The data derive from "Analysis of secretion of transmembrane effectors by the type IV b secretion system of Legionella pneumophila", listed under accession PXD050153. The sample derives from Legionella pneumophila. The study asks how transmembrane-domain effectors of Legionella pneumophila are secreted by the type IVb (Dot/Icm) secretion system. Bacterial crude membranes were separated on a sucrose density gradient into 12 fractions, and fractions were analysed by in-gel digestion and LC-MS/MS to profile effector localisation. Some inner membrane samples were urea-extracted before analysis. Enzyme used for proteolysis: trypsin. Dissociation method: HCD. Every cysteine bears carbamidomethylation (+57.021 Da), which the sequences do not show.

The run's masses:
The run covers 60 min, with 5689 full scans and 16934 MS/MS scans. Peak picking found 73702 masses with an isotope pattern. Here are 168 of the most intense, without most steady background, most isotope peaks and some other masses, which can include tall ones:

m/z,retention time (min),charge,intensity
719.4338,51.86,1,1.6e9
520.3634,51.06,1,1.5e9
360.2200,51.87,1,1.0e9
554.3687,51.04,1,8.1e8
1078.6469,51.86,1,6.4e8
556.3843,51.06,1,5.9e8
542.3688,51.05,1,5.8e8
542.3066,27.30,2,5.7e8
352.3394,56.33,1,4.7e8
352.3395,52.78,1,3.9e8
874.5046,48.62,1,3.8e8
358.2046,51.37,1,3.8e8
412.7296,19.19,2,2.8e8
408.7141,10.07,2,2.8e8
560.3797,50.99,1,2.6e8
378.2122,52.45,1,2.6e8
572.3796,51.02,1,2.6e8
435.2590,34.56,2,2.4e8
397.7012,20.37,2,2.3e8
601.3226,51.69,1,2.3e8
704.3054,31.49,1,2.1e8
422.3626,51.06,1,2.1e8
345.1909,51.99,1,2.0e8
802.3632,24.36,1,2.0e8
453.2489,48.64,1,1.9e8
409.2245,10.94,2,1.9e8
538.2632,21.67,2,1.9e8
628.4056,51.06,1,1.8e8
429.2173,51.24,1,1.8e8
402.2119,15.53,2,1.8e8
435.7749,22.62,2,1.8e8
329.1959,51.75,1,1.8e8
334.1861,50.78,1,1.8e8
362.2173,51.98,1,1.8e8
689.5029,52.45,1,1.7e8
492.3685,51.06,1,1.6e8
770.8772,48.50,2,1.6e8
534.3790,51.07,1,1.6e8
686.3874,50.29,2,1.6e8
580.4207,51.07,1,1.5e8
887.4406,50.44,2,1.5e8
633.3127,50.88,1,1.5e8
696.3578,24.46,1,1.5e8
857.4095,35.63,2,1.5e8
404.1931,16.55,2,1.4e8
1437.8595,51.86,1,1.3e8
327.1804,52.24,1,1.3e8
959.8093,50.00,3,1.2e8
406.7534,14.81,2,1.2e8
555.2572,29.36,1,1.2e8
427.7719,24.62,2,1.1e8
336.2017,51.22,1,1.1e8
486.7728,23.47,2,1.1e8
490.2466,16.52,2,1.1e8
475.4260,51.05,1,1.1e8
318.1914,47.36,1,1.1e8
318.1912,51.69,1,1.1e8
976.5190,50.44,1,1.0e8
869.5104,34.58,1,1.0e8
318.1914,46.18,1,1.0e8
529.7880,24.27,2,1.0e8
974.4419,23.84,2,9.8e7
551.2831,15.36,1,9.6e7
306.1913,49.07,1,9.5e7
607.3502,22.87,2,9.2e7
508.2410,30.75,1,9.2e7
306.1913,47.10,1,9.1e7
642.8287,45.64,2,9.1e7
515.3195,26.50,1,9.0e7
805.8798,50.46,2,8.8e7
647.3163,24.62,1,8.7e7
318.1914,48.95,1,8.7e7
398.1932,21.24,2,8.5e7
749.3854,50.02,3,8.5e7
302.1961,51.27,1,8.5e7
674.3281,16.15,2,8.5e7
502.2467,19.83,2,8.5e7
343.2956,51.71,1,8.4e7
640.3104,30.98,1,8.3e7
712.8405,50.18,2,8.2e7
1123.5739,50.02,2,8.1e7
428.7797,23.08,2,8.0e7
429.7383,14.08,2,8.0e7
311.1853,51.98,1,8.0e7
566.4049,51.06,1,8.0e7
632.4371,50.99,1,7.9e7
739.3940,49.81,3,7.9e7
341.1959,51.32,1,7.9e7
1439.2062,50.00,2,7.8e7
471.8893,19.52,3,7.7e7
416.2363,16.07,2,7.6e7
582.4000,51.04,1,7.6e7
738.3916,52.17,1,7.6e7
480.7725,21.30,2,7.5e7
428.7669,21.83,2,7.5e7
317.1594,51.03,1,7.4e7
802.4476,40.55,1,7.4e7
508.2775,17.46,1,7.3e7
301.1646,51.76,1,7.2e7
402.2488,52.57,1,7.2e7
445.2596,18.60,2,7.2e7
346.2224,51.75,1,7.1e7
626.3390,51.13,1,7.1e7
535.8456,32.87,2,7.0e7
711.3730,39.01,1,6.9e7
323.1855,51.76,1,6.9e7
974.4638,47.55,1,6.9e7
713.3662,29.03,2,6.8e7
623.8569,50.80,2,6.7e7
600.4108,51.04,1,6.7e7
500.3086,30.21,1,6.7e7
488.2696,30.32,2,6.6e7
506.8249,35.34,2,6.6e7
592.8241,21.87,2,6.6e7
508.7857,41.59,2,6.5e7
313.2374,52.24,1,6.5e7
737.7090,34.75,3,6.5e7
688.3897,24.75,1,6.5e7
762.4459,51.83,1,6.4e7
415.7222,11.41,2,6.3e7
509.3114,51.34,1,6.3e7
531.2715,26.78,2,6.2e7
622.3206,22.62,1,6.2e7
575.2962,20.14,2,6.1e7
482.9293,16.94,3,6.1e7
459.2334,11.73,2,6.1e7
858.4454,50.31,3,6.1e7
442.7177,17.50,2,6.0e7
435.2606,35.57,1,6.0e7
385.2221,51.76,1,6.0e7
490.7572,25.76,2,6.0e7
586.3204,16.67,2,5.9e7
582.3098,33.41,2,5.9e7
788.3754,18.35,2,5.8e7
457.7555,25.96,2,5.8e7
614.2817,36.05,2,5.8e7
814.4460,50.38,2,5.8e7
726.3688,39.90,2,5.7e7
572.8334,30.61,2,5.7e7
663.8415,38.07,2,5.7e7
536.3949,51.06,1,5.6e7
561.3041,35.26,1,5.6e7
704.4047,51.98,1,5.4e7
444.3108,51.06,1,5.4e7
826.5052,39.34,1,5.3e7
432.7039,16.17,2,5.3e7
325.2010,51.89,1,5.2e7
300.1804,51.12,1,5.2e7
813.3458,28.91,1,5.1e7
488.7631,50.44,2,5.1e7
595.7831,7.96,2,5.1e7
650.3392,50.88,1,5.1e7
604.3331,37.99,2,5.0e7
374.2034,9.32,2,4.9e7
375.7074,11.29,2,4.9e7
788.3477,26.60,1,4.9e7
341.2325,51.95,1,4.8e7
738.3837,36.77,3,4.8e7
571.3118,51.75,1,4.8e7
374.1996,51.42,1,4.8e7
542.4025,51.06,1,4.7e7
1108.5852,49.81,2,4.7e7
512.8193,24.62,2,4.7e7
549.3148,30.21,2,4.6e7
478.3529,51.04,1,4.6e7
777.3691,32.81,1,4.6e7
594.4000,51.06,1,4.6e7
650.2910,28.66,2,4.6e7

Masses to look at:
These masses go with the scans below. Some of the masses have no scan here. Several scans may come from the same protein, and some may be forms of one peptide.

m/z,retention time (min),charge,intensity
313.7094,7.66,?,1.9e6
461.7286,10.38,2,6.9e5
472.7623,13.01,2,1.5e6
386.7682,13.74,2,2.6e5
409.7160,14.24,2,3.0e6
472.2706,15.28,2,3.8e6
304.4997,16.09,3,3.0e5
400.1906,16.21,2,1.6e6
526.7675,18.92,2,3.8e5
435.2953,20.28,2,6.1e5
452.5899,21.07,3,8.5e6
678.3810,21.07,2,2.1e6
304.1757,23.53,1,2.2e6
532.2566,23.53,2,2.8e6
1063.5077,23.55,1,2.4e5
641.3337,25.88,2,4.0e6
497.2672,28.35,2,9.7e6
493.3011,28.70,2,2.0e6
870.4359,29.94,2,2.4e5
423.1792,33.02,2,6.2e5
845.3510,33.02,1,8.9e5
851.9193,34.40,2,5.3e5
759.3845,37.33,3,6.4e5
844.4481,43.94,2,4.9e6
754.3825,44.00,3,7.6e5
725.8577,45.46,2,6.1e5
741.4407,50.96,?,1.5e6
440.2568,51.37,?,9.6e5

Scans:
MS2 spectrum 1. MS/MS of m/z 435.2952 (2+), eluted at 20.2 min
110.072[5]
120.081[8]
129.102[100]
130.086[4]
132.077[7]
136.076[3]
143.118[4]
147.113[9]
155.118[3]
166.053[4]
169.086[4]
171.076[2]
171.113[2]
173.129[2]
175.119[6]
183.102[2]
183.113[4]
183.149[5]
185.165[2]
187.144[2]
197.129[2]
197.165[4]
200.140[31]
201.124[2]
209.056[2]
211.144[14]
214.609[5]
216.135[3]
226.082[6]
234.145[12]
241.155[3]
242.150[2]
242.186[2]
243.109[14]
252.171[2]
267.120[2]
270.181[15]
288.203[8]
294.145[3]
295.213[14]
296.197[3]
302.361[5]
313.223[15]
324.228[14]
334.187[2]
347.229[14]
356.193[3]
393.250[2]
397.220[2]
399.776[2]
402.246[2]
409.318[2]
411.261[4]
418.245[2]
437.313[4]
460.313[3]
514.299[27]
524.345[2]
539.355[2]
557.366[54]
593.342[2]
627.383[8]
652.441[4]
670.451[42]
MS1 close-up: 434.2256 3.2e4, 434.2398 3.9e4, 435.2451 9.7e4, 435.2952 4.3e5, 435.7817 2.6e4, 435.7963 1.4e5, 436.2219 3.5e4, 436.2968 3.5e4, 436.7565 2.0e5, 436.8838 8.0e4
Explained peaks: 147.113 is y1 +K, 234.145 is y2 +S, 347.229 is y3 +I, 460.313 is y4 +I, 557.366 is y5 +P, 670.451 is y6 +L, 399.776 is y7(2+) +K, 200.140 is b2 +AK, 313.223 is b3 +L, 129.102 is y1-H2O, 130.086 is y1-NH3, 216.135 is y2-H2O, 539.355 is y5-H2O, 270.181 is y5-H2O(2+), 652.441 is y6-H2O, 183.113 is b2-NH3, 295.213 is b3-H2O, 296.197 is b3-NH3, 393.250 is b4-NH3, 197.129 is b4-NH3(2+), 173.129 is internal IS-CO, 183.149 is internal LP-CO, 201.124 is internal IS, 211.144 is internal LP, 242.186 is internal KL, 324.228 is internal LPI, 411.261 is internal PIIS, 437.313 is internal LPII
Suggested sequence: AKLPIISK
Certainty: 99%
Source protein: Signal peptide peptidase SppA (Protease IV) (lpg0855, Q5ZX77)

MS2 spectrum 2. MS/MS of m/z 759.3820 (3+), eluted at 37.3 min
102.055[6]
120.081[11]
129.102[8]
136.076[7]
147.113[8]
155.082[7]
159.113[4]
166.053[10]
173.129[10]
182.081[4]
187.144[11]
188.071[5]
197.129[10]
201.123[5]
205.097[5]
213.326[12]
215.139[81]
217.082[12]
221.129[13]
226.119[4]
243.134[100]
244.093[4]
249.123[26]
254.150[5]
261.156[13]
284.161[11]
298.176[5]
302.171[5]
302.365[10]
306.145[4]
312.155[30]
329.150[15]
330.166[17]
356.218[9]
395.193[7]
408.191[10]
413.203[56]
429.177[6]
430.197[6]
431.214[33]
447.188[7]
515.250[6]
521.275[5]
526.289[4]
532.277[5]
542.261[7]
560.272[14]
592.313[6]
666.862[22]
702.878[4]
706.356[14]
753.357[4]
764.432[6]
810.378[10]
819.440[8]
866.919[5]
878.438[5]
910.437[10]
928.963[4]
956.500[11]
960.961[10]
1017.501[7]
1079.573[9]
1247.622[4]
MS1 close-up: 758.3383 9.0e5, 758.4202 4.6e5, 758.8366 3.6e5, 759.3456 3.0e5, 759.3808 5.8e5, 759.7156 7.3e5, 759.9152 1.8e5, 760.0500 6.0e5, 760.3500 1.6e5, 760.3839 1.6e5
Explained peaks: 147.113 is y1 +K, 261.156 is y2 +N, 408.191 is y3 +M[Oxidation], 521.275 is y4 +L, 592.313 is y5 +A, 706.356 is y6 +N, 819.440 is y7 +L, 956.500 is y8 +H, 1247.622 is y10 +YQ, 753.357 is y12(2+) +EE, 810.378 is y13(2+) +N, 866.919 is y14(2+) +L, 910.437 is y15(2+) +S, 960.961 is y16(2+) +T, 1017.501 is y17(2+) +I, 243.134 is b2 +LE, 356.218 is b3 +I, 878.438 is b15(2+), 129.102 is y1-H2O, 928.963 is y16-CH4SO(2+), 526.289 is b5-H2O, 215.139 is a2, 173.129 is internal SL-CO, 201.123 is internal SL, 244.093 is internal NE, 284.161 is internal ITS-H2O, 302.171 is internal ITS, 431.214 is internal EITS, 102.055 is immonium E, 136.076 is immonium Y
Suggested sequence: LEITSLNEEYQHLNALM[Oxidation]NK
Certainty: 99%
Source protein: Signal peptide peptidase SppA (Protease IV) (lpg0855, Q5ZX77)

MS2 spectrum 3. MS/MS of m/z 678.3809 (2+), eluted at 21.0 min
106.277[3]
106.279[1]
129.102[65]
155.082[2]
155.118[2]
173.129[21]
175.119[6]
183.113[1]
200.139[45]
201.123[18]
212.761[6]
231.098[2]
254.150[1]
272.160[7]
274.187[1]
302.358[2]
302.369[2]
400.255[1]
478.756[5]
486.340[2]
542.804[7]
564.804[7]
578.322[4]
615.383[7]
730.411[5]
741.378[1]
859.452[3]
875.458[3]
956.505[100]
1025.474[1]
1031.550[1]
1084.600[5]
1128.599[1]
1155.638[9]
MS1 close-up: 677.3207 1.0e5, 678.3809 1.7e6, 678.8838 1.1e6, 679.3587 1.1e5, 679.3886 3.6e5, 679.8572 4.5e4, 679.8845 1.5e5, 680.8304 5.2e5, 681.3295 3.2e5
Explained peaks: 175.119 is y1 +R, 274.187 is y2 +V, 486.340 is y4 +VL, 615.383 is y5 +E, 730.411 is y6 +D, 859.452 is y7 +E, 956.505 is y8 +P, 478.756 is y8(2+), 1084.600 is y9 +K, 542.804 is y9(2+), 1155.638 is y10 +A, 578.322 is y10(2+), 201.123 is b2 +SI, 272.160 is b3 +A, 400.255 is b4 +K, 741.378 is b7 +PED, 183.113 is b2-H2O, 254.150 is b3-H2O, 173.129 is a2, 200.139 is internal AK
Suggested sequence: SIAKPEDEVLVR
Certainty: 99%
Source protein: Signal peptide peptidase SppA (Protease IV) (lpg0855, Q5ZX77)

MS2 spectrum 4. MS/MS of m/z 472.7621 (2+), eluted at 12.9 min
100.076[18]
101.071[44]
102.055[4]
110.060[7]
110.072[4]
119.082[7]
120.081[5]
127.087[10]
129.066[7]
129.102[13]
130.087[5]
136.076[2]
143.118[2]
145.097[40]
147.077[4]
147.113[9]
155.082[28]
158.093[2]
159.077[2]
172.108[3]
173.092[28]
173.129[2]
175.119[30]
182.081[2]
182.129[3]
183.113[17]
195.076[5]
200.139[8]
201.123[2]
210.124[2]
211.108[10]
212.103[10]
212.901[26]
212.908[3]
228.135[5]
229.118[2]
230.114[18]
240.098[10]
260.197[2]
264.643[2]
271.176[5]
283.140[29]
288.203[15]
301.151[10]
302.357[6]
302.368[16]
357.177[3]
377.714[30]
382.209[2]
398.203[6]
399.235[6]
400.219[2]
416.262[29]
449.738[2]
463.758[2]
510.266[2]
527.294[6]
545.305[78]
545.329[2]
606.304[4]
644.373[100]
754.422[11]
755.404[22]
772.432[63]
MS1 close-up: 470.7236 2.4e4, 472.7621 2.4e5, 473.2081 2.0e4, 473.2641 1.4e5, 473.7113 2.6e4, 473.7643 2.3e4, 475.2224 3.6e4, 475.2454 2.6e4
Explained peaks: 175.119 is y1 +R, 288.203 is y2 +L, 416.262 is y3 +Q, 545.305 is y4 +E, 644.373 is y5 +V, 772.432 is y6 +Q, 173.092 is b2 +AT, 301.151 is b3 +Q, 400.219 is b4 +V, 158.093 is y1-NH3, 271.176 is y2-NH3, 399.235 is y3-NH3, 527.294 is y4-H2O, 264.643 is y4-NH3(2+), 754.422 is y6-H2O, 755.404 is y6-NH3, 377.714 is y6-H2O(2+), 155.082 is b2-H2O, 283.140 is b3-H2O, 382.209 is b4-H2O, 145.097 is a2, 463.758 is parent-H2O(2+), 200.139 is internal QV-CO, 201.123 is internal VE-CO, 211.108 is internal VE-H2O, 212.103 is internal TQ-H2O, 228.135 is internal QV, 229.118 is internal VE, 230.114 is internal TQ, 357.177 is internal QVE, 101.071 is immonium Q, 102.055 is immonium E
Suggested sequence: ATQVEQLR
Certainty: 99%
Source protein: Signal peptide peptidase SppA (Protease IV) (lpg0855, Q5ZX77)

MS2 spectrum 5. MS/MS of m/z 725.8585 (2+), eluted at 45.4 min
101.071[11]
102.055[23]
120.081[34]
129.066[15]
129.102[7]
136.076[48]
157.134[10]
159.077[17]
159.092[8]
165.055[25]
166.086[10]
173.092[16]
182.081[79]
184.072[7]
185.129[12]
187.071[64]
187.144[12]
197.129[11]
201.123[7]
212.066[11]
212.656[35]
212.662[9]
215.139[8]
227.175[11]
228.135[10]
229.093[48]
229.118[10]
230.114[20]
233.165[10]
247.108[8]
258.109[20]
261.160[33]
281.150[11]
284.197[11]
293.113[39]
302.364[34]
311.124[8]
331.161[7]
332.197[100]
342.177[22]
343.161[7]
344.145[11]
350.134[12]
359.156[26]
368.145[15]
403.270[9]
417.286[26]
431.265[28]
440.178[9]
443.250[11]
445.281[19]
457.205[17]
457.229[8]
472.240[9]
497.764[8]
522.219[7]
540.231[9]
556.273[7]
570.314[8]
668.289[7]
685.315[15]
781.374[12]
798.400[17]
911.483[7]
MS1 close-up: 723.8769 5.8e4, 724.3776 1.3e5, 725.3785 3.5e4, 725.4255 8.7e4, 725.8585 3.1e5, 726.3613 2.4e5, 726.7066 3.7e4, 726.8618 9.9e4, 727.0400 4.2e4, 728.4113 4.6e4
Explained peaks: 182.081 is y1 +Y, 311.124 is y2 +E, 368.145 is y3 +G, 540.231 is y5 +TA, 229.093 is b2 +NN, 342.177 is b3 +I, 457.205 is b4 +D, 556.273 is b5 +V, 685.315 is b6 +E, 798.400 is b7 +L, 911.483 is b8 +L, 293.113 is y2-H2O, 350.134 is y3-H2O, 522.219 is y5-H2O, 212.066 is b2-NH3, 440.178 is b4-NH3, 668.289 is b6-NH3, 781.374 is b7-NH3, 230.114 is internal TAG, 258.109 is internal AGE, 343.161 is internal NID, 344.145 is internal DVE, 359.156 is internal TAGE, 457.229 is internal IDVE, 102.055 is immonium E, 136.076 is immonium Y
Suggested sequence: NNIDVELLTAGEY
Certainty: 99%
Source protein: Signal peptide peptidase SppA (Protease IV) (lpg0855, Q5ZX77)

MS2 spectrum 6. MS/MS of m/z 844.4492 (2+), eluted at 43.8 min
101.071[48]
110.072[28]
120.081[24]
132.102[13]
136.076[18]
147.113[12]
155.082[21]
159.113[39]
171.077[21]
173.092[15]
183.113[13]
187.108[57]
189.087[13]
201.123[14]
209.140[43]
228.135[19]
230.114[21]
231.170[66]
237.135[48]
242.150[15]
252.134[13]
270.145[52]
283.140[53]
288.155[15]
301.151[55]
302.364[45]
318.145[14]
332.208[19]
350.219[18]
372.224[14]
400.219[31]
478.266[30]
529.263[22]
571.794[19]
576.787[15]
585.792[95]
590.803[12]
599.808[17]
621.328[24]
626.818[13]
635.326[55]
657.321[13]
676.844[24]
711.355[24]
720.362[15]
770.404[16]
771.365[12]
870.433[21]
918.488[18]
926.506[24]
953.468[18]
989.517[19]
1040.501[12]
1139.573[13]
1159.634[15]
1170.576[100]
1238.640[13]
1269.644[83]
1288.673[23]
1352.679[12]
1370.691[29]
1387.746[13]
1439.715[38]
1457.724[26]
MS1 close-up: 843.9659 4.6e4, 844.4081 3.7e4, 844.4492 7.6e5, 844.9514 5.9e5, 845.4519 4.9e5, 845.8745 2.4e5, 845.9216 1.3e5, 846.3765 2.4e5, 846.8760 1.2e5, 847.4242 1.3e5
Relative to scan 4, this peptide measures about 743.37 Da heavier. Shared peaks include scan 4's b2, b3 and b4. Moved by the same mass: scan 4's y1 to 918.488 (y8 here), y3 to 1159.634 (y10 here), y4 to 1288.673 (y11 here), y5 to 1387.746 (y12 here).
Explained peaks: 132.102 is y1 +L, 231.170 is y2 +V, 918.488 is y8, 1159.634 is y10 +QL, 1288.673 is y11 +E, 1387.746 is y12 +V, 173.092 is b2 +AT, 301.151 is b3 +Q, 400.219 is b4 +V, 529.263 is b5 +E, 657.321 is b6 +Q, 770.404 is b7 +L, 926.506 is b8 +R, 1170.576 is b10 +DE, 585.792 is b10(2+), 1269.644 is b11 +V, 635.326 is b11(2+), 1370.691 is b12 +T, 1457.724 is b13 +S, 155.082 is b2-H2O, 283.140 is b3-H2O, 576.787 is b10-H2O(2+), 626.818 is b11-NH3(2+), 1352.679 is b12-H2O, 676.844 is b12-H2O(2+), 1439.715 is b13-H2O, 720.362 is b13-H2O(2+), 372.224 is a4, 159.113 is internal SV-CO, 171.077 is internal TS-H2O, 183.113 is internal VT-H2O, 187.108 is internal SV, 189.087 is internal TS, 201.123 is internal VT, 228.135 is internal QV, 230.114 is internal TQ, 242.150 is internal QL, 270.145 is internal VTS-H2O, 288.155 is internal VTS, 101.071 is immonium Q
Suggested sequence: ATQVEQLRDEVTSVL
Certainty: 99%
Source protein: Signal peptide peptidase SppA (Protease IV) (lpg0855, Q5ZX77)

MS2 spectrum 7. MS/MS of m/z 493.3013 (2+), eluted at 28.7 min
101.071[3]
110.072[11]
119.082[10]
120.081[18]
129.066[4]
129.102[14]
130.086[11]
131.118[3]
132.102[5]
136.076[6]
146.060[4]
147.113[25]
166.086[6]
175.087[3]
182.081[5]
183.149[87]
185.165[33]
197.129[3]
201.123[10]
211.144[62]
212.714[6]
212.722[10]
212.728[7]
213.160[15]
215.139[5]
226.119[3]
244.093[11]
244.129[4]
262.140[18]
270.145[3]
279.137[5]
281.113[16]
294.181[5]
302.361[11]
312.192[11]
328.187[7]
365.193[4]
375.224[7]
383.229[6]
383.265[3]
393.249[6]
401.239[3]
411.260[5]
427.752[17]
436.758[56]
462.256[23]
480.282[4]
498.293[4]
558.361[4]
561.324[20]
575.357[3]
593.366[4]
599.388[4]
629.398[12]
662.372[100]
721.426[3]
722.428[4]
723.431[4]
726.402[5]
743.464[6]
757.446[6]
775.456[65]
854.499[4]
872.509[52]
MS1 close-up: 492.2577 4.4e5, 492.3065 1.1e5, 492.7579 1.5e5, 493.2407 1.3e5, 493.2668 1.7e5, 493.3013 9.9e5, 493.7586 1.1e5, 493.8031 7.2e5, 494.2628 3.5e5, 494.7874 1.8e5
Explained peaks: 147.113 is y1 +K, 262.140 is y2 +D, 375.224 is y3 +I, 462.256 is y4 +S, 561.324 is y5 +V, 662.372 is y6 +T, 775.456 is y7 +L, 872.509 is y8 +P, 436.758 is y8(2+), 211.144 is b2 +IP, 129.102 is y1-H2O, 130.086 is y1-NH3, 244.129 is y2-H2O, 757.446 is y7-H2O, 854.499 is y8-H2O, 427.752 is y8-H2O(2+), 593.366 is b6-H2O, 183.149 is a2, 197.129 is internal LT-H2O, 201.123 is internal TV, 215.139 is internal LT, 294.181 is internal PLT-H2O, 312.192 is internal PLT, 401.239 is internal LTVS, 411.260 is internal PLTV, 498.293 is internal PLTVS
Suggested sequence: IPLTVSIDK
Certainty: 99%
Source protein: Signal peptide peptidase SppA (Protease IV) (lpg0855, Q5ZX77)

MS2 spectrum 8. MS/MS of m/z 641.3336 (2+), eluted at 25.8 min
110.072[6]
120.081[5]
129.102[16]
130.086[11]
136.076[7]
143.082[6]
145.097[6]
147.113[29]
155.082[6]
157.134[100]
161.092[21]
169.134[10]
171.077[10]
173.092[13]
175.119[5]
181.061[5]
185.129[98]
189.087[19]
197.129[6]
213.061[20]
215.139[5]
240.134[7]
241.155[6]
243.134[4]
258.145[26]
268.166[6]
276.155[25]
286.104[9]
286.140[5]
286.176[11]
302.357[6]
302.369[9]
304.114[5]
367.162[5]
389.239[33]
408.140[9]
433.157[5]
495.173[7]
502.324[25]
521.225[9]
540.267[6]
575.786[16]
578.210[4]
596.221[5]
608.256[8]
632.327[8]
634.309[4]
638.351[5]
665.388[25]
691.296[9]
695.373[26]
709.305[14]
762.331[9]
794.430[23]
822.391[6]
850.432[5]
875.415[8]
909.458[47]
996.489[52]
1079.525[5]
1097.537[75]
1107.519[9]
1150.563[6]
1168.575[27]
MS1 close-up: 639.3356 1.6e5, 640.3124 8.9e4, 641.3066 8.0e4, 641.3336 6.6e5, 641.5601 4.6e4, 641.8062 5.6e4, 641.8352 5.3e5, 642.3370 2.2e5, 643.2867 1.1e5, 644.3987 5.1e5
Explained peaks: 147.113 is y1 +K, 276.155 is y2 +E, 389.239 is y3 +I, 502.324 is y4 +L, 665.388 is y5 +Y, 794.430 is y6 +E, 909.458 is y7 +D, 996.489 is y8 +S, 1097.537 is y9 +T, 1168.575 is y10 +A, 185.129 is b2 +LA, 286.176 is b3 +T, 129.102 is y1-H2O, 130.086 is y1-NH3, 258.145 is y2-H2O, 1079.525 is y9-H2O, 540.267 is y9-H2O(2+), 1150.563 is y10-H2O, 575.786 is y10-H2O(2+), 268.166 is b3-H2O, 762.331 is b7-H2O, 875.415 is b8-H2O, 157.134 is a2, 632.327 is parent-H2O(2+), 145.097 is internal AT-CO, 155.082 is internal AT-H2O, 161.092 is internal TS-CO, 171.077 is internal TS-H2O, 173.092 is internal AT, 189.087 is internal TS, 215.139 is internal IE-CO, 243.134 is internal IE, 286.104 is internal TSD-H2O, 304.114 is internal TSD, 408.140 is internal DEY, 433.157 is internal TSDE, 495.173 is internal SDEY, 521.225 is internal DEYL, 136.076 is immonium Y
Suggested sequence: LATSDEYLIEK
Certainty: 99%
Source protein: Signal peptide peptidase SppA (Protease IV) (lpg0855, Q5ZX77)

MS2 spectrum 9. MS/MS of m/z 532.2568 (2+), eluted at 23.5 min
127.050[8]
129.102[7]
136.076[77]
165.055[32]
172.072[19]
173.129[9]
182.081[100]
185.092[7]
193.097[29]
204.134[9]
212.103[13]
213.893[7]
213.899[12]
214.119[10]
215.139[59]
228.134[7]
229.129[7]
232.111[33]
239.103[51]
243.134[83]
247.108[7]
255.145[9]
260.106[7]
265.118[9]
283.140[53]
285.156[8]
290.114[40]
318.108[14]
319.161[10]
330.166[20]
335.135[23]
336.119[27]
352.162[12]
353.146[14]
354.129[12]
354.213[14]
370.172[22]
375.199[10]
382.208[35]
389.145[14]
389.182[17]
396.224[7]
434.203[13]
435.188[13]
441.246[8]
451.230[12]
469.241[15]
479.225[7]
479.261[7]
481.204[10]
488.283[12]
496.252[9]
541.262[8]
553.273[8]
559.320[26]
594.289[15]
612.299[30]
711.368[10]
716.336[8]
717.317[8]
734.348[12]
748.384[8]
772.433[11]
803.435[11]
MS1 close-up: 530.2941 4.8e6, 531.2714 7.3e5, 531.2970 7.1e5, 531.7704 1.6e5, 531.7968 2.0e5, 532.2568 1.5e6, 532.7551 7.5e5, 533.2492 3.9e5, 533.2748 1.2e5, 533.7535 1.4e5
Explained peaks: 182.081 is y1 +Y, 239.103 is y2 +G, 353.146 is y3 +N, 734.348 is y8, 243.134 is b2 +LE, 330.166 is b3 +S, 541.262 is b6 +PGG, 612.299 is b7 +A, 711.368 is b8 +V, 335.135 is y3-H2O, 336.119 is y3-NH3, 434.203 is y4-H2O, 435.188 is y4-NH3, 717.317 is y8-NH3, 594.289 is b7-H2O, 215.139 is a2, 172.072 is internal NG, 185.092 is internal SP, 212.103 is internal PGG, 214.119 is internal VN, 228.134 is internal GAV, 283.140 is internal PGGA, 285.156 is internal AVN, 382.208 is internal PGGAV, 496.252 is internal PGGAVN, 136.076 is immonium Y
Suggested sequence: LESPGGAVNGY
Certainty: 99%
Source protein: Signal peptide peptidase SppA (Protease IV) (lpg0855, Q5ZX77)

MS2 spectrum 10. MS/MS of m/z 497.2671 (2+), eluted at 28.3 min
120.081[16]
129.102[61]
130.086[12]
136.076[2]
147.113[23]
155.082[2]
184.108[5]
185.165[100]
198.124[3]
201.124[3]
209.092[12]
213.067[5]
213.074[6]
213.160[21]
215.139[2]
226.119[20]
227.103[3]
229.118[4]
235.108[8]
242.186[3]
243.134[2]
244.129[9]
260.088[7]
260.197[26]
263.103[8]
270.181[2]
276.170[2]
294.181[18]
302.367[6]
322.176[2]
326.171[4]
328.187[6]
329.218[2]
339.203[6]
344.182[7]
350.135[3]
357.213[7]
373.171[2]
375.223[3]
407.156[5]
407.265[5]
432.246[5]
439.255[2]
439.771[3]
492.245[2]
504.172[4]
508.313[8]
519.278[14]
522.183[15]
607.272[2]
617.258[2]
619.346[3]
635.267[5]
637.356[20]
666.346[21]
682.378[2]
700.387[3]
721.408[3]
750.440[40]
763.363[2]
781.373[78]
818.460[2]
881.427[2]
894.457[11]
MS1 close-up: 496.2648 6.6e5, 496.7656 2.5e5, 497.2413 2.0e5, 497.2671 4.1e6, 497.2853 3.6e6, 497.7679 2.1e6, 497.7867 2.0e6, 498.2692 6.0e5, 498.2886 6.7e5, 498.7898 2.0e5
Explained peaks: 147.113 is y1 +K, 260.197 is y2 +I, 375.223 is y3 +D, 432.246 is y4 +G, 519.278 is y5 +S, 666.346 is y6 +F, 781.373 is y7 +D, 894.457 is y8 +I, 213.160 is b2 +VI, 328.187 is b3 +D, 129.102 is y1-H2O, 130.086 is y1-NH3, 242.186 is y2-H2O, 357.213 is y3-H2O, 763.363 is y7-H2O, 185.165 is a2, 201.124 is internal ID-CO, 229.118 is internal ID, 235.108 is internal FS, 260.088 is internal SGD, 263.103 is internal DF, 350.135 is internal DFS, 373.171 is internal SGDI, 407.156 is internal DFSG, 120.081 is immonium F
Suggested sequence: VIDFSGDIK
Certainty: 99%
Source protein: Signal peptide peptidase SppA (Protease IV) (lpg0855, Q5ZX77)

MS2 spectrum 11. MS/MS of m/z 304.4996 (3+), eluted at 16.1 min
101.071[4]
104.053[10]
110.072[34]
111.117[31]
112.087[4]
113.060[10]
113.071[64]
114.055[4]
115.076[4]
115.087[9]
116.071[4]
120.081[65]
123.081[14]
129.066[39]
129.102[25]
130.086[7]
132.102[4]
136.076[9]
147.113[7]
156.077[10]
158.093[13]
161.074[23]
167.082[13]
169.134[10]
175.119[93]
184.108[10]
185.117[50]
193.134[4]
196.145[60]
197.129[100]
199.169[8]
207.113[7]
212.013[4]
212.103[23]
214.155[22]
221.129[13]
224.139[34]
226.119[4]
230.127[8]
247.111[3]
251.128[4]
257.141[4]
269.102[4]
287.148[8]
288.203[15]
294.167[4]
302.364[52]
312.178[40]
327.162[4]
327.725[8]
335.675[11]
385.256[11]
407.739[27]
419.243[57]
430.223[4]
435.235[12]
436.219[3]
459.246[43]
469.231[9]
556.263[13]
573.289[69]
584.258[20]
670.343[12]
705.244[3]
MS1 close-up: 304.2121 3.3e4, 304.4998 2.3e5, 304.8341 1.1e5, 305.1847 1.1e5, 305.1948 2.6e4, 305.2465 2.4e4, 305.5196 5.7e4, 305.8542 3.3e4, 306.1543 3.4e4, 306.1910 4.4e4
Explained peaks: 175.119 is y1 +R, 312.178 is y2 +H, 459.246 is y3 +F, 230.127 is y3(2+), 573.289 is y4 +N, 287.148 is y4(2+), 670.343 is y5 +P, 335.675 is y5(2+), 158.093 is y1-NH3, 294.167 is y2-H2O, 556.263 is y4-NH3, 327.162 is y5-NH3(2+), 224.139 is b2-H2O, 435.235 is b4-H2O, 436.219 is b4-NH3, 101.071 is a1, 214.155 is a2, 110.072 is immonium H, 112.087 is immonium R-NH3, 120.081 is immonium F
Suggested sequence: QIPNFHR
Certainty: 99%
Source protein: Signal peptide peptidase SppA (Protease IV) (lpg0855, Q5ZX77)

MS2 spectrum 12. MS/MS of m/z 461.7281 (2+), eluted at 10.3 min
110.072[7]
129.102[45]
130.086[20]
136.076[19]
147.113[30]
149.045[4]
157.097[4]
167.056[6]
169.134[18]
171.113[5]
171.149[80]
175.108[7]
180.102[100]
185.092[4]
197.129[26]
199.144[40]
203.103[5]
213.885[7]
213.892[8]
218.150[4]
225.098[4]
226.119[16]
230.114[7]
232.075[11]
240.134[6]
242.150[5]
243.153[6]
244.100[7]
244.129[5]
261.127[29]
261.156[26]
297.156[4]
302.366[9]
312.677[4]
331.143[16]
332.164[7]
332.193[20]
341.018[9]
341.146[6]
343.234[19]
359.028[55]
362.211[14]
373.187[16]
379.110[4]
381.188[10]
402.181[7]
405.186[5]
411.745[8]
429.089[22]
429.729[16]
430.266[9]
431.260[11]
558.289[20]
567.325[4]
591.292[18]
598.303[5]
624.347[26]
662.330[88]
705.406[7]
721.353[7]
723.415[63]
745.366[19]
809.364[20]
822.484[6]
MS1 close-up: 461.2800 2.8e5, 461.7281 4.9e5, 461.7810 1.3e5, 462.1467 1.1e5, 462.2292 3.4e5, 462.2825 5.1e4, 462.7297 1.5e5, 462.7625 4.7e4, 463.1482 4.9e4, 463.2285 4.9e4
Explained peaks: 147.113 is y1 +K, 261.156 is y2 +N, 332.193 is y3 +A, 431.260 is y4 +V, 591.292 is y5 +C, 662.330 is y6 +A, 809.364 is y7 +M[Oxidation], 405.186 is y7(2+), 261.127 is b2 +LM[Oxidation], 332.164 is b3 +A, 129.102 is y1-H2O, 130.086 is y1-NH3, 244.129 is y2-NH3, 745.366 is y7-CH4SO, 373.187 is y7-CH4SO(2+), 197.129 is b2-CH4SO, 598.303 is b6-CH4SO, 429.729 is parent-CH4SO(2+), 331.143 is internal ACV, 379.110 is internal M[Oxidation]AC, 402.181 is internal ACVA
Suggested sequence: LM[Oxidation]ACVANK
Certainty: 99%
Source protein: Signal peptide peptidase SppA (Protease IV) (lpg0855, Q5ZX77)

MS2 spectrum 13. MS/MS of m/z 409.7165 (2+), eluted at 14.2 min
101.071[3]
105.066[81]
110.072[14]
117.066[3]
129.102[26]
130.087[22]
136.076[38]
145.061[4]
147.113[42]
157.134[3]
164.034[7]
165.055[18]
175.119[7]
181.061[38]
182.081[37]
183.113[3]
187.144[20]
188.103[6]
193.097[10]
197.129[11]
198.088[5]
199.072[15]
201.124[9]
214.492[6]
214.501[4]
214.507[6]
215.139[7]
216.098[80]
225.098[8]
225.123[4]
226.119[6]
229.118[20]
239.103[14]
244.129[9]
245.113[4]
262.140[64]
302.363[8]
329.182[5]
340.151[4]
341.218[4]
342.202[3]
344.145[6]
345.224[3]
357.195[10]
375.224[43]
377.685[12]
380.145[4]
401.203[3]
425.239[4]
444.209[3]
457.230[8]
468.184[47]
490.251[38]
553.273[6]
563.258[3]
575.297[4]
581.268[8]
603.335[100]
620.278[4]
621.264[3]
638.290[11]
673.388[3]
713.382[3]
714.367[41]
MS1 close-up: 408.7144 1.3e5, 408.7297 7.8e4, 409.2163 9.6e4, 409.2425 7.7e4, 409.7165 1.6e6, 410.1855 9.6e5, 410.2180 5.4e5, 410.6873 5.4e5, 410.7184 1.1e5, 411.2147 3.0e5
Explained peaks: 147.113 is y1 +K, 262.140 is y2 +D, 375.224 is y3 +I, 490.251 is y4 +D, 603.335 is y5 +L, 216.098 is b2 +SQ, 329.182 is b3 +L, 444.209 is b4 +D, 129.102 is y1-H2O, 130.087 is y1-NH3, 244.129 is y2-H2O, 245.113 is y2-NH3, 713.382 is y6-H2O, 714.367 is y6-NH3, 357.195 is y6-H2O(2+), 198.088 is b2-H2O, 199.072 is b2-NH3, 188.103 is a2, 401.203 is parent-NH3(2+), 201.124 is internal LD-CO, 229.118 is internal LD, 342.202 is internal LDI, 344.145 is internal DID, 457.230 is internal LDID, 101.071 is immonium Q
Suggested sequence: SQLDIDK
Certainty: 90%
Source protein: Signal peptide peptidase SppA (Protease IV) (lpg0855, Q5ZX77)

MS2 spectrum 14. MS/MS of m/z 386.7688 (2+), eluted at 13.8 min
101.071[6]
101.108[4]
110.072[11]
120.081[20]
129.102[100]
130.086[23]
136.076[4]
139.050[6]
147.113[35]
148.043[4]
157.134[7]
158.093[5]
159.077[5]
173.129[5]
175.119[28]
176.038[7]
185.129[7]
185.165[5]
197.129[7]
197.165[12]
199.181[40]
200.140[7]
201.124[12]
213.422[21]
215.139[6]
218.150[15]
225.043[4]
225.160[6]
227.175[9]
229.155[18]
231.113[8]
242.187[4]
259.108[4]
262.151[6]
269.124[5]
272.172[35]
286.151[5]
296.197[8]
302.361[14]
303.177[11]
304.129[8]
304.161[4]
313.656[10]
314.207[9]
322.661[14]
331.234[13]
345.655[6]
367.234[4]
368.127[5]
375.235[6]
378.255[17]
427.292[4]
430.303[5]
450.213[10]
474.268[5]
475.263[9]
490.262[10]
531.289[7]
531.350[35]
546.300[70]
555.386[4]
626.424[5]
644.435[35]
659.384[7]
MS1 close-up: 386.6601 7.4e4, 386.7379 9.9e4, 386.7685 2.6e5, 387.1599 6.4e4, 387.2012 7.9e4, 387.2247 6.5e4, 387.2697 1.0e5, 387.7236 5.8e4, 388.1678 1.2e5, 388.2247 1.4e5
Explained peaks: 147.113 is y1 +K, 218.150 is y2 +A, 331.234 is y3 +L, 430.303 is y4 +V, 531.350 is y5 +T, 644.435 is y6 +L, 242.187 is b2 +KL, 555.386 is b5 +TVL, 626.424 is b6 +A, 129.102 is y1-H2O, 130.086 is y1-NH3, 200.140 is y2-H2O, 201.124 is y2-NH3, 314.207 is y3-NH3, 225.160 is b2-NH3, 101.108 is a1, 378.255 is parent-NH3(2+), 427.292 is internal LTVL
Suggested sequence: KLTVLAK
Certainty: 99%
Source protein: Signal peptide peptidase SppA (Protease IV) (lpg0855, Q5ZX77)

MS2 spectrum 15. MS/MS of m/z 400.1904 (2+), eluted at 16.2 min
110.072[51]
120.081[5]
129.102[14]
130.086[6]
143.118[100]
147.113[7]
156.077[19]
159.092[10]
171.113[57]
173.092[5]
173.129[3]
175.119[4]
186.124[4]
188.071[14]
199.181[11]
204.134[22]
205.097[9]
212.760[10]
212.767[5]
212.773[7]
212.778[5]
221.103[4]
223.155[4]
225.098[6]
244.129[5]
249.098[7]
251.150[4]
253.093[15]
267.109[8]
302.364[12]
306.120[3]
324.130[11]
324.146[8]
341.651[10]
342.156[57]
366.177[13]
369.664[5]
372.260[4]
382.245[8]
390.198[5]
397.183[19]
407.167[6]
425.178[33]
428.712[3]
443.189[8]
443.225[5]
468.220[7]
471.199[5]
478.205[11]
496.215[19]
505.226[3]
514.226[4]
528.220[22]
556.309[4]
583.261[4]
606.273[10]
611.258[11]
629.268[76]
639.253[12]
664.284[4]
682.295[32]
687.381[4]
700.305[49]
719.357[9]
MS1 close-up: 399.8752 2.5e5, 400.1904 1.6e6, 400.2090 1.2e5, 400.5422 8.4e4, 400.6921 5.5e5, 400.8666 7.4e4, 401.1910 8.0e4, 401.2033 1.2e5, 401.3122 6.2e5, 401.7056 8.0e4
Explained peaks: 205.097 is y1 +W, 342.156 is y2 +H, 471.199 is y3 +E, 528.220 is y4 +G, 629.268 is y5 +T, 700.305 is y6 +A, 171.113 is b2 +VA, 324.146 is y2-H2O, 611.258 is y5-H2O, 682.295 is y6-H2O, 341.651 is y6-H2O(2+), 143.118 is a2, 173.092 is internal AT, 249.098 is internal EH-H2O, 267.109 is internal EH, 306.120 is internal GEH-H2O, 324.130 is internal GEH, 425.178 is internal TGEH, 110.072 is immonium H, 159.092 is immonium W
Suggested sequence: VATGEHW
Certainty: 99%
Source protein: Signal peptide peptidase SppA (Protease IV) (lpg0855, Q5ZX77)

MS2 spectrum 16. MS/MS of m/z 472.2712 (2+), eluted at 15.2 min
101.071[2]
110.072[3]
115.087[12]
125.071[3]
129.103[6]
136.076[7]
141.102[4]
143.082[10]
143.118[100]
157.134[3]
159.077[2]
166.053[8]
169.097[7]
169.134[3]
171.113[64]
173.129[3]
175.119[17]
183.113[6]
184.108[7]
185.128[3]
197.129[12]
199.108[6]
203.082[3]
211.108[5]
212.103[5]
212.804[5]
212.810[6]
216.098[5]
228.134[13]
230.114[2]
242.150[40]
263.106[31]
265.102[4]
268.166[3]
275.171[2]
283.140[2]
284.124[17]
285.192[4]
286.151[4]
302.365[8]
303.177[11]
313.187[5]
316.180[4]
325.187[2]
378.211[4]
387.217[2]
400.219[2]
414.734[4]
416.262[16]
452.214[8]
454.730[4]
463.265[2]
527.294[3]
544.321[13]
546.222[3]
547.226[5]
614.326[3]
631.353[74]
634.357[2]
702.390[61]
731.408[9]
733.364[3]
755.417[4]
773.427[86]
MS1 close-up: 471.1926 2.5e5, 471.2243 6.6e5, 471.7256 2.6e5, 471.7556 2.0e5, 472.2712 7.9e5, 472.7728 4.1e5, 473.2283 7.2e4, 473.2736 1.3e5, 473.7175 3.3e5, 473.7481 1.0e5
Explained peaks: 175.119 is y1 +R, 303.177 is y2 +Q, 416.262 is y3 +L, 544.321 is y4 +Q, 631.353 is y5 +S, 316.180 is y5(2+), 702.390 is y6 +A, 773.427 is y7 +A, 387.217 is y7(2+), 171.113 is b2 +GL, 242.150 is b3 +A, 313.187 is b4 +A, 400.219 is b5 +S, 286.151 is y2-NH3, 527.294 is y4-NH3, 614.326 is y5-NH3, 755.417 is y7-H2O, 378.211 is y7-H2O(2+), 143.118 is a2, 285.192 is a4, 463.265 is parent-H2O(2+), 115.087 is internal AA-CO, 143.082 is internal AA, 157.134 is internal LA-CO, 159.077 is internal AS, 185.128 is internal LA, 212.103 is internal AAS-H2O, 216.098 is internal SQ, 230.114 is internal AAS, 101.071 is immonium Q
Suggested sequence: GLAASQLQR
Certainty: 99%
Source protein: Signal peptide peptidase SppA (Protease IV) (lpg0855, Q5ZX77)

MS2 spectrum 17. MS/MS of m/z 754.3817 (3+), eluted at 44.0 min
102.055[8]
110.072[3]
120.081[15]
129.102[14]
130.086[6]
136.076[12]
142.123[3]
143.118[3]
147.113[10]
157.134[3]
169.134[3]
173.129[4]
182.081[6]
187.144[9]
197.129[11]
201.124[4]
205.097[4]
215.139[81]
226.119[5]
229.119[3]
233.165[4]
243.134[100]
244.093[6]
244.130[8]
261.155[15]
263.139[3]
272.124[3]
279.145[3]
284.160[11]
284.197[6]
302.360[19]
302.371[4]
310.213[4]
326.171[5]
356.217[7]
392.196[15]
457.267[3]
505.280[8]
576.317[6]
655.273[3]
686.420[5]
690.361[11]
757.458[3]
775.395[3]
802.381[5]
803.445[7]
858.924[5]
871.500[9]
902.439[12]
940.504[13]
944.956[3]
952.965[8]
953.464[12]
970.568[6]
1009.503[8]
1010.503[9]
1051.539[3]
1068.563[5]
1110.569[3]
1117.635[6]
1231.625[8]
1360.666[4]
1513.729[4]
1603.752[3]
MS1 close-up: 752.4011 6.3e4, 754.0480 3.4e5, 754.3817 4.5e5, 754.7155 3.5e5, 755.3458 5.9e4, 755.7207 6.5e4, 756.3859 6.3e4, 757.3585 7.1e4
Explained peaks: 147.113 is y1 +K, 261.155 is y2 +N, 392.196 is y3 +M, 505.280 is y4 +L, 576.317 is y5 +A, 690.361 is y6 +N, 803.445 is y7 +L, 940.504 is y8 +H, 1068.563 is y9 +Q, 1231.625 is y10 +Y, 1360.666 is y11 +E, 1603.752 is y13 +NE, 802.381 is y13(2+), 858.924 is y14(2+) +L, 902.439 is y15(2+) +S, 952.965 is y16(2+) +T, 1009.503 is y17(2+) +I, 243.134 is b2 +LE, 356.217 is b3 +I, 457.267 is b4 +T, 129.102 is y1-H2O, 130.086 is y1-NH3, 244.130 is y2-NH3, 1051.539 is y9-NH3, 215.139 is a2, 173.129 is internal SL-CO, 201.124 is internal SL, 244.093 is internal NE, 102.055 is immonium E, 110.072 is immonium H, 136.076 is immonium Y, 953.464 is y16(2+)+i
Suggested sequence: LEITSLNEEYQHLNALMNK isolated at M+1
Certainty: 90%
Source protein: Signal peptide peptidase SppA (Protease IV) (lpg0855, Q5ZX77)

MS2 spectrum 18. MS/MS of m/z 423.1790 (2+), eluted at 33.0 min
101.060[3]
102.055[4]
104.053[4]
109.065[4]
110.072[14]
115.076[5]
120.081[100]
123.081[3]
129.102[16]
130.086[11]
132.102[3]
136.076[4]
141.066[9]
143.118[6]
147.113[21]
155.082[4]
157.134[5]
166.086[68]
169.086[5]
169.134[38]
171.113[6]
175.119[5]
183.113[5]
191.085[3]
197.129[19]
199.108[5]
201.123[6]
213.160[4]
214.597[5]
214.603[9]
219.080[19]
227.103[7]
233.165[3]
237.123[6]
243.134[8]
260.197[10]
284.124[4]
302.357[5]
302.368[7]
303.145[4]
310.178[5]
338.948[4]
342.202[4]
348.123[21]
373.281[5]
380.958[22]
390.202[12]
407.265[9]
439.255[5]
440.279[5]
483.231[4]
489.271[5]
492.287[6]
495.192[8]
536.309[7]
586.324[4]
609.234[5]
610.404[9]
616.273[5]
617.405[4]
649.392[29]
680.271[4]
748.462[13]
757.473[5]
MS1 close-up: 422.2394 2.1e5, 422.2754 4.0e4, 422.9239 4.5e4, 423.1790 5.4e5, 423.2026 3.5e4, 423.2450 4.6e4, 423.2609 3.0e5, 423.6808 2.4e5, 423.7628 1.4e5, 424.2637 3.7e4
Explained peaks: 166.086 is y1 +F, 237.123 is y2 +A, 219.080 is b2 +M[Oxidation]A, 348.123 is b3 +E, 495.192 is b4 +F, 609.234 is b5 +N, 680.271 is b6 +A, 155.082 is b2-CH4SO, 284.124 is b3-CH4SO, 616.273 is b6-CH4SO, 191.085 is a2, 102.055 is immonium E, 104.053 is immonium M, 120.081 is immonium F
Suggested sequence: M[Oxidation]AEFNAF
Certainty: 98%
Source protein: Signal peptide peptidase SppA (Protease IV) (lpg0855, Q5ZX77)

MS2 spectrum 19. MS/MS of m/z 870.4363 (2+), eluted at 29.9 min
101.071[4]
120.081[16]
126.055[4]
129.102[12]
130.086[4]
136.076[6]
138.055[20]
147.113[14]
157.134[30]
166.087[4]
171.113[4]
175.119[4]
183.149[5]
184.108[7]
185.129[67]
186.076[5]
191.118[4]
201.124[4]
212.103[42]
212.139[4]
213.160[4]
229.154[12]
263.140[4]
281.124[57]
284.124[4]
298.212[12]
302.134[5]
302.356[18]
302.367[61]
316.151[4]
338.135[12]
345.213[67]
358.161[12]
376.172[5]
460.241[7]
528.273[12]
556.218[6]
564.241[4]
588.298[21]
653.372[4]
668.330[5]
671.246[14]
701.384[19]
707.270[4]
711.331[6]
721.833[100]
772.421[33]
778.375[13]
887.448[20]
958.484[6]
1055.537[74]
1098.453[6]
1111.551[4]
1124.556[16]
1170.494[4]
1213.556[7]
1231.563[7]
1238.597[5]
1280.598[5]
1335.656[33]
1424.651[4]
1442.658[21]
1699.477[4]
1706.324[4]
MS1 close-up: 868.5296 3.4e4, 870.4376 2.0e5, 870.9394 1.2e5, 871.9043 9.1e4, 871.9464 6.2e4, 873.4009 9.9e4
Explained peaks: none made
Suggested sequence: none found

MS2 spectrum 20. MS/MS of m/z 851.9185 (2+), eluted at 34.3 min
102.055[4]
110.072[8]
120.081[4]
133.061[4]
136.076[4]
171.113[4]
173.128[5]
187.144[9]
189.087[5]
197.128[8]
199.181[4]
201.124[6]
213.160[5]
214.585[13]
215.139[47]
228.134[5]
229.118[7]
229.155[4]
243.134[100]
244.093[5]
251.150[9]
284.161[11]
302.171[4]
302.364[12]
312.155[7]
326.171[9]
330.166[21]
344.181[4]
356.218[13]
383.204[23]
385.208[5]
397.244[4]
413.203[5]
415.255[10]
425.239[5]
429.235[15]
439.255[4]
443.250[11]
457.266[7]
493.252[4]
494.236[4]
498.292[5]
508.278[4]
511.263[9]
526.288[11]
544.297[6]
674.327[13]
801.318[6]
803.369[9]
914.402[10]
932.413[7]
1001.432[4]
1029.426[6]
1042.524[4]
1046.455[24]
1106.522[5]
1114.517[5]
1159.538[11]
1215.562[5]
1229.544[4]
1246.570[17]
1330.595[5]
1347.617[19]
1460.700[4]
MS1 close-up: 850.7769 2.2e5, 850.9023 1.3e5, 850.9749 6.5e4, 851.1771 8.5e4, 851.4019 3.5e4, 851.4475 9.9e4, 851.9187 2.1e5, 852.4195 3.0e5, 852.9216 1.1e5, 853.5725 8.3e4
Relative to scan 2, this peptide measures about 573.30 Da lighter. Recurring here: scan 2's b2 and b3. Moved by the same mass: scan 2's y8 to 383.204 (y3 here), y10 to 674.327 (y5 here).
Explained peaks: 133.061 is y1 +N, 383.204 is y3 +HL, 511.263 is y4 +Q, 674.327 is y5 +Y, 803.369 is y6 +E, 932.413 is y7 +E, 1046.455 is y8 +N, 1159.538 is y9 +L, 1246.570 is y10 +S, 1347.617 is y11 +T, 1460.700 is y12 +I, 243.134 is b2 +LE, 356.218 is b3 +I, 457.266 is b4 +T, 544.297 is b5 +S, 228.134 is y2-H2O, 229.118 is y2-NH3, 493.252 is y4-H2O, 494.236 is y4-NH3, 914.402 is y7-H2O, 1029.426 is y8-NH3, 1229.544 is y10-NH3, 1330.595 is y11-NH3, 439.255 is b4-H2O, 526.288 is b5-H2O, 215.139 is a2, 173.128 is internal SL-CO, 189.087 is internal TS, 201.124 is internal SL, 244.093 is internal NE, 251.150 is internal HL, 284.161 is internal ITS-H2O, 302.171 is internal ITS, 326.171 is internal EIT-H2O, 344.181 is internal EIT, 415.255 is internal ITSL, 102.055 is immonium E, 110.072 is immonium H, 136.076 is immonium Y
Suggested sequence: LEITSLNEEYQHLN
Certainty: 99%
Source protein: Signal peptide peptidase SppA (Protease IV) (lpg0855, Q5ZX77)

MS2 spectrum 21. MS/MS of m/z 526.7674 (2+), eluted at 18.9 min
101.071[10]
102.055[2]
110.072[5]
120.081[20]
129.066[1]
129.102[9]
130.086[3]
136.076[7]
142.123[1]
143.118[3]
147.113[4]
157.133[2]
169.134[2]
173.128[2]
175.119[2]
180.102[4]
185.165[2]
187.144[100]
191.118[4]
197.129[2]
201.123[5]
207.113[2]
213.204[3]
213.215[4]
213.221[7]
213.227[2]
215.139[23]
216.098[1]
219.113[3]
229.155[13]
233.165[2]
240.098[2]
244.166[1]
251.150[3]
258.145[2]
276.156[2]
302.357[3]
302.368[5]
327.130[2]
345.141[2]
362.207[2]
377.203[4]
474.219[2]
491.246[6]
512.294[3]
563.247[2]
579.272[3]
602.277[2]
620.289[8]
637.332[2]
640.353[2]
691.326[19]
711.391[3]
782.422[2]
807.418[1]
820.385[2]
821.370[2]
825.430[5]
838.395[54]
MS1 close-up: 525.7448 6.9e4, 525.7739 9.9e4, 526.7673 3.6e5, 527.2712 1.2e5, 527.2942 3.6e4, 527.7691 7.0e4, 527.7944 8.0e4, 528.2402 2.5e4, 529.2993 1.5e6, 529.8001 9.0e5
Explained peaks: 147.113 is y1 +K, 276.156 is y2 +E, 377.203 is y3 +T, 491.246 is y4 +N, 620.289 is y5 +E, 691.326 is y6 +A, 838.395 is y7 +F, 215.139 is b2 +TL, 362.207 is b3 +F, 129.102 is y1-H2O, 130.086 is y1-NH3, 258.145 is y2-H2O, 474.219 is y4-NH3, 602.277 is y5-H2O, 820.385 is y7-H2O, 821.370 is y7-NH3, 197.129 is b2-H2O, 187.144 is a2, 191.118 is internal FA-CO, 216.098 is internal NT, 219.113 is internal FA, 327.130 is internal ENT-H2O, 345.141 is internal ENT, 102.055 is immonium E, 120.081 is immonium F
Suggested sequence: TLFAENTEK
Certainty: 99%
Source protein: Signal peptide peptidase SppA (Protease IV) (lpg0855, Q5ZX77)

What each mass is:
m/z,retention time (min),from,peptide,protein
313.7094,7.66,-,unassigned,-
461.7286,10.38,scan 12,LM[Oxidation]ACVANK,Signal peptide peptidase SppA (Protease IV) (Q5ZX77)
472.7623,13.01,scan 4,ATQVEQLR,Signal peptide peptidase SppA (Protease IV) (Q5ZX77)
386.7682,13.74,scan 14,KLTVLAK,Signal peptide peptidase SppA (Protease IV) (Q5ZX77)
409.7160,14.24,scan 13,SQLDIDK,Signal peptide peptidase SppA (Protease IV) (Q5ZX77)
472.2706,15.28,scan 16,GLAASQLQR,Signal peptide peptidase SppA (Protease IV) (Q5ZX77)
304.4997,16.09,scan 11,QIPNFHR,Signal peptide peptidase SppA (Protease IV) (Q5ZX77)
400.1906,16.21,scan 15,VATGEHW,Signal peptide peptidase SppA (Protease IV) (Q5ZX77)
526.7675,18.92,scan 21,TLFAENTEK,Signal peptide peptidase SppA (Protease IV) (Q5ZX77)
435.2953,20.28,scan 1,AKLPIISK,Signal peptide peptidase SppA (Protease IV) (Q5ZX77)
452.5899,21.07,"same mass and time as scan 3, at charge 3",SIAKPEDEVLVR,Signal peptide peptidase SppA (Protease IV) (Q5ZX77)
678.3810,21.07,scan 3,SIAKPEDEVLVR,Signal peptide peptidase SppA (Protease IV) (Q5ZX77)
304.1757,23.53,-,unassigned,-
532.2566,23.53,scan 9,LESPGGAVNGY,Signal peptide peptidase SppA (Protease IV) (Q5ZX77)
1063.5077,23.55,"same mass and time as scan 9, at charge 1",LESPGGAVNGY,Signal peptide peptidase SppA (Protease IV) (Q5ZX77)
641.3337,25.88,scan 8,LATSDEYLIEK,Signal peptide peptidase SppA (Protease IV) (Q5ZX77)
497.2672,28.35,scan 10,VIDFSGDIK,Signal peptide peptidase SppA (Protease IV) (Q5ZX77)
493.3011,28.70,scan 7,IPLTVSIDK,Signal peptide peptidase SppA (Protease IV) (Q5ZX77)
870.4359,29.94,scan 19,unassigned,-
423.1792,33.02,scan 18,M[Oxidation]AEFNAF,Signal peptide peptidase SppA (Protease IV) (Q5ZX77)
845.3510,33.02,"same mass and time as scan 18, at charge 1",M[Oxidation]AEFNAF,Signal peptide peptidase SppA (Protease IV) (Q5ZX77)
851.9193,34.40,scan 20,LEITSLNEEYQHLN,Signal peptide peptidase SppA (Protease IV) (Q5ZX77)
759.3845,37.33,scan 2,LEITSLNEEYQHLNALM[Oxidation]NK,Signal peptide peptidase SppA (Protease IV) (Q5ZX77)
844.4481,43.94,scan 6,ATQVEQLRDEVTSVL,Signal peptide peptidase SppA (Protease IV) (Q5ZX77)
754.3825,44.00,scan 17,LEITSLNEEYQHLNALMNK isolated at M+1,Signal peptide peptidase SppA (Protease IV) (Q5ZX77)
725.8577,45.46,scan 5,NNIDVELLTAGEY,Signal peptide peptidase SppA (Protease IV) (Q5ZX77)
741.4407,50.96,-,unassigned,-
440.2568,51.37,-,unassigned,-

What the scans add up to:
- Scans 1, 2, 3, 4, 5, 6, 7, 8, 9, 10, 11, 12, 13, 14, 15, 16, 17, 18, 20 and 21: 19 peptides of Signal peptide peptidase SppA (Protease IV) (lpg0855, Q5ZX77). These scans cover residues 54-72, 94-149, 155-163, 171-178, 195-201, 206-218, 223-231, 256-269 and 283-313 of its 326 residues.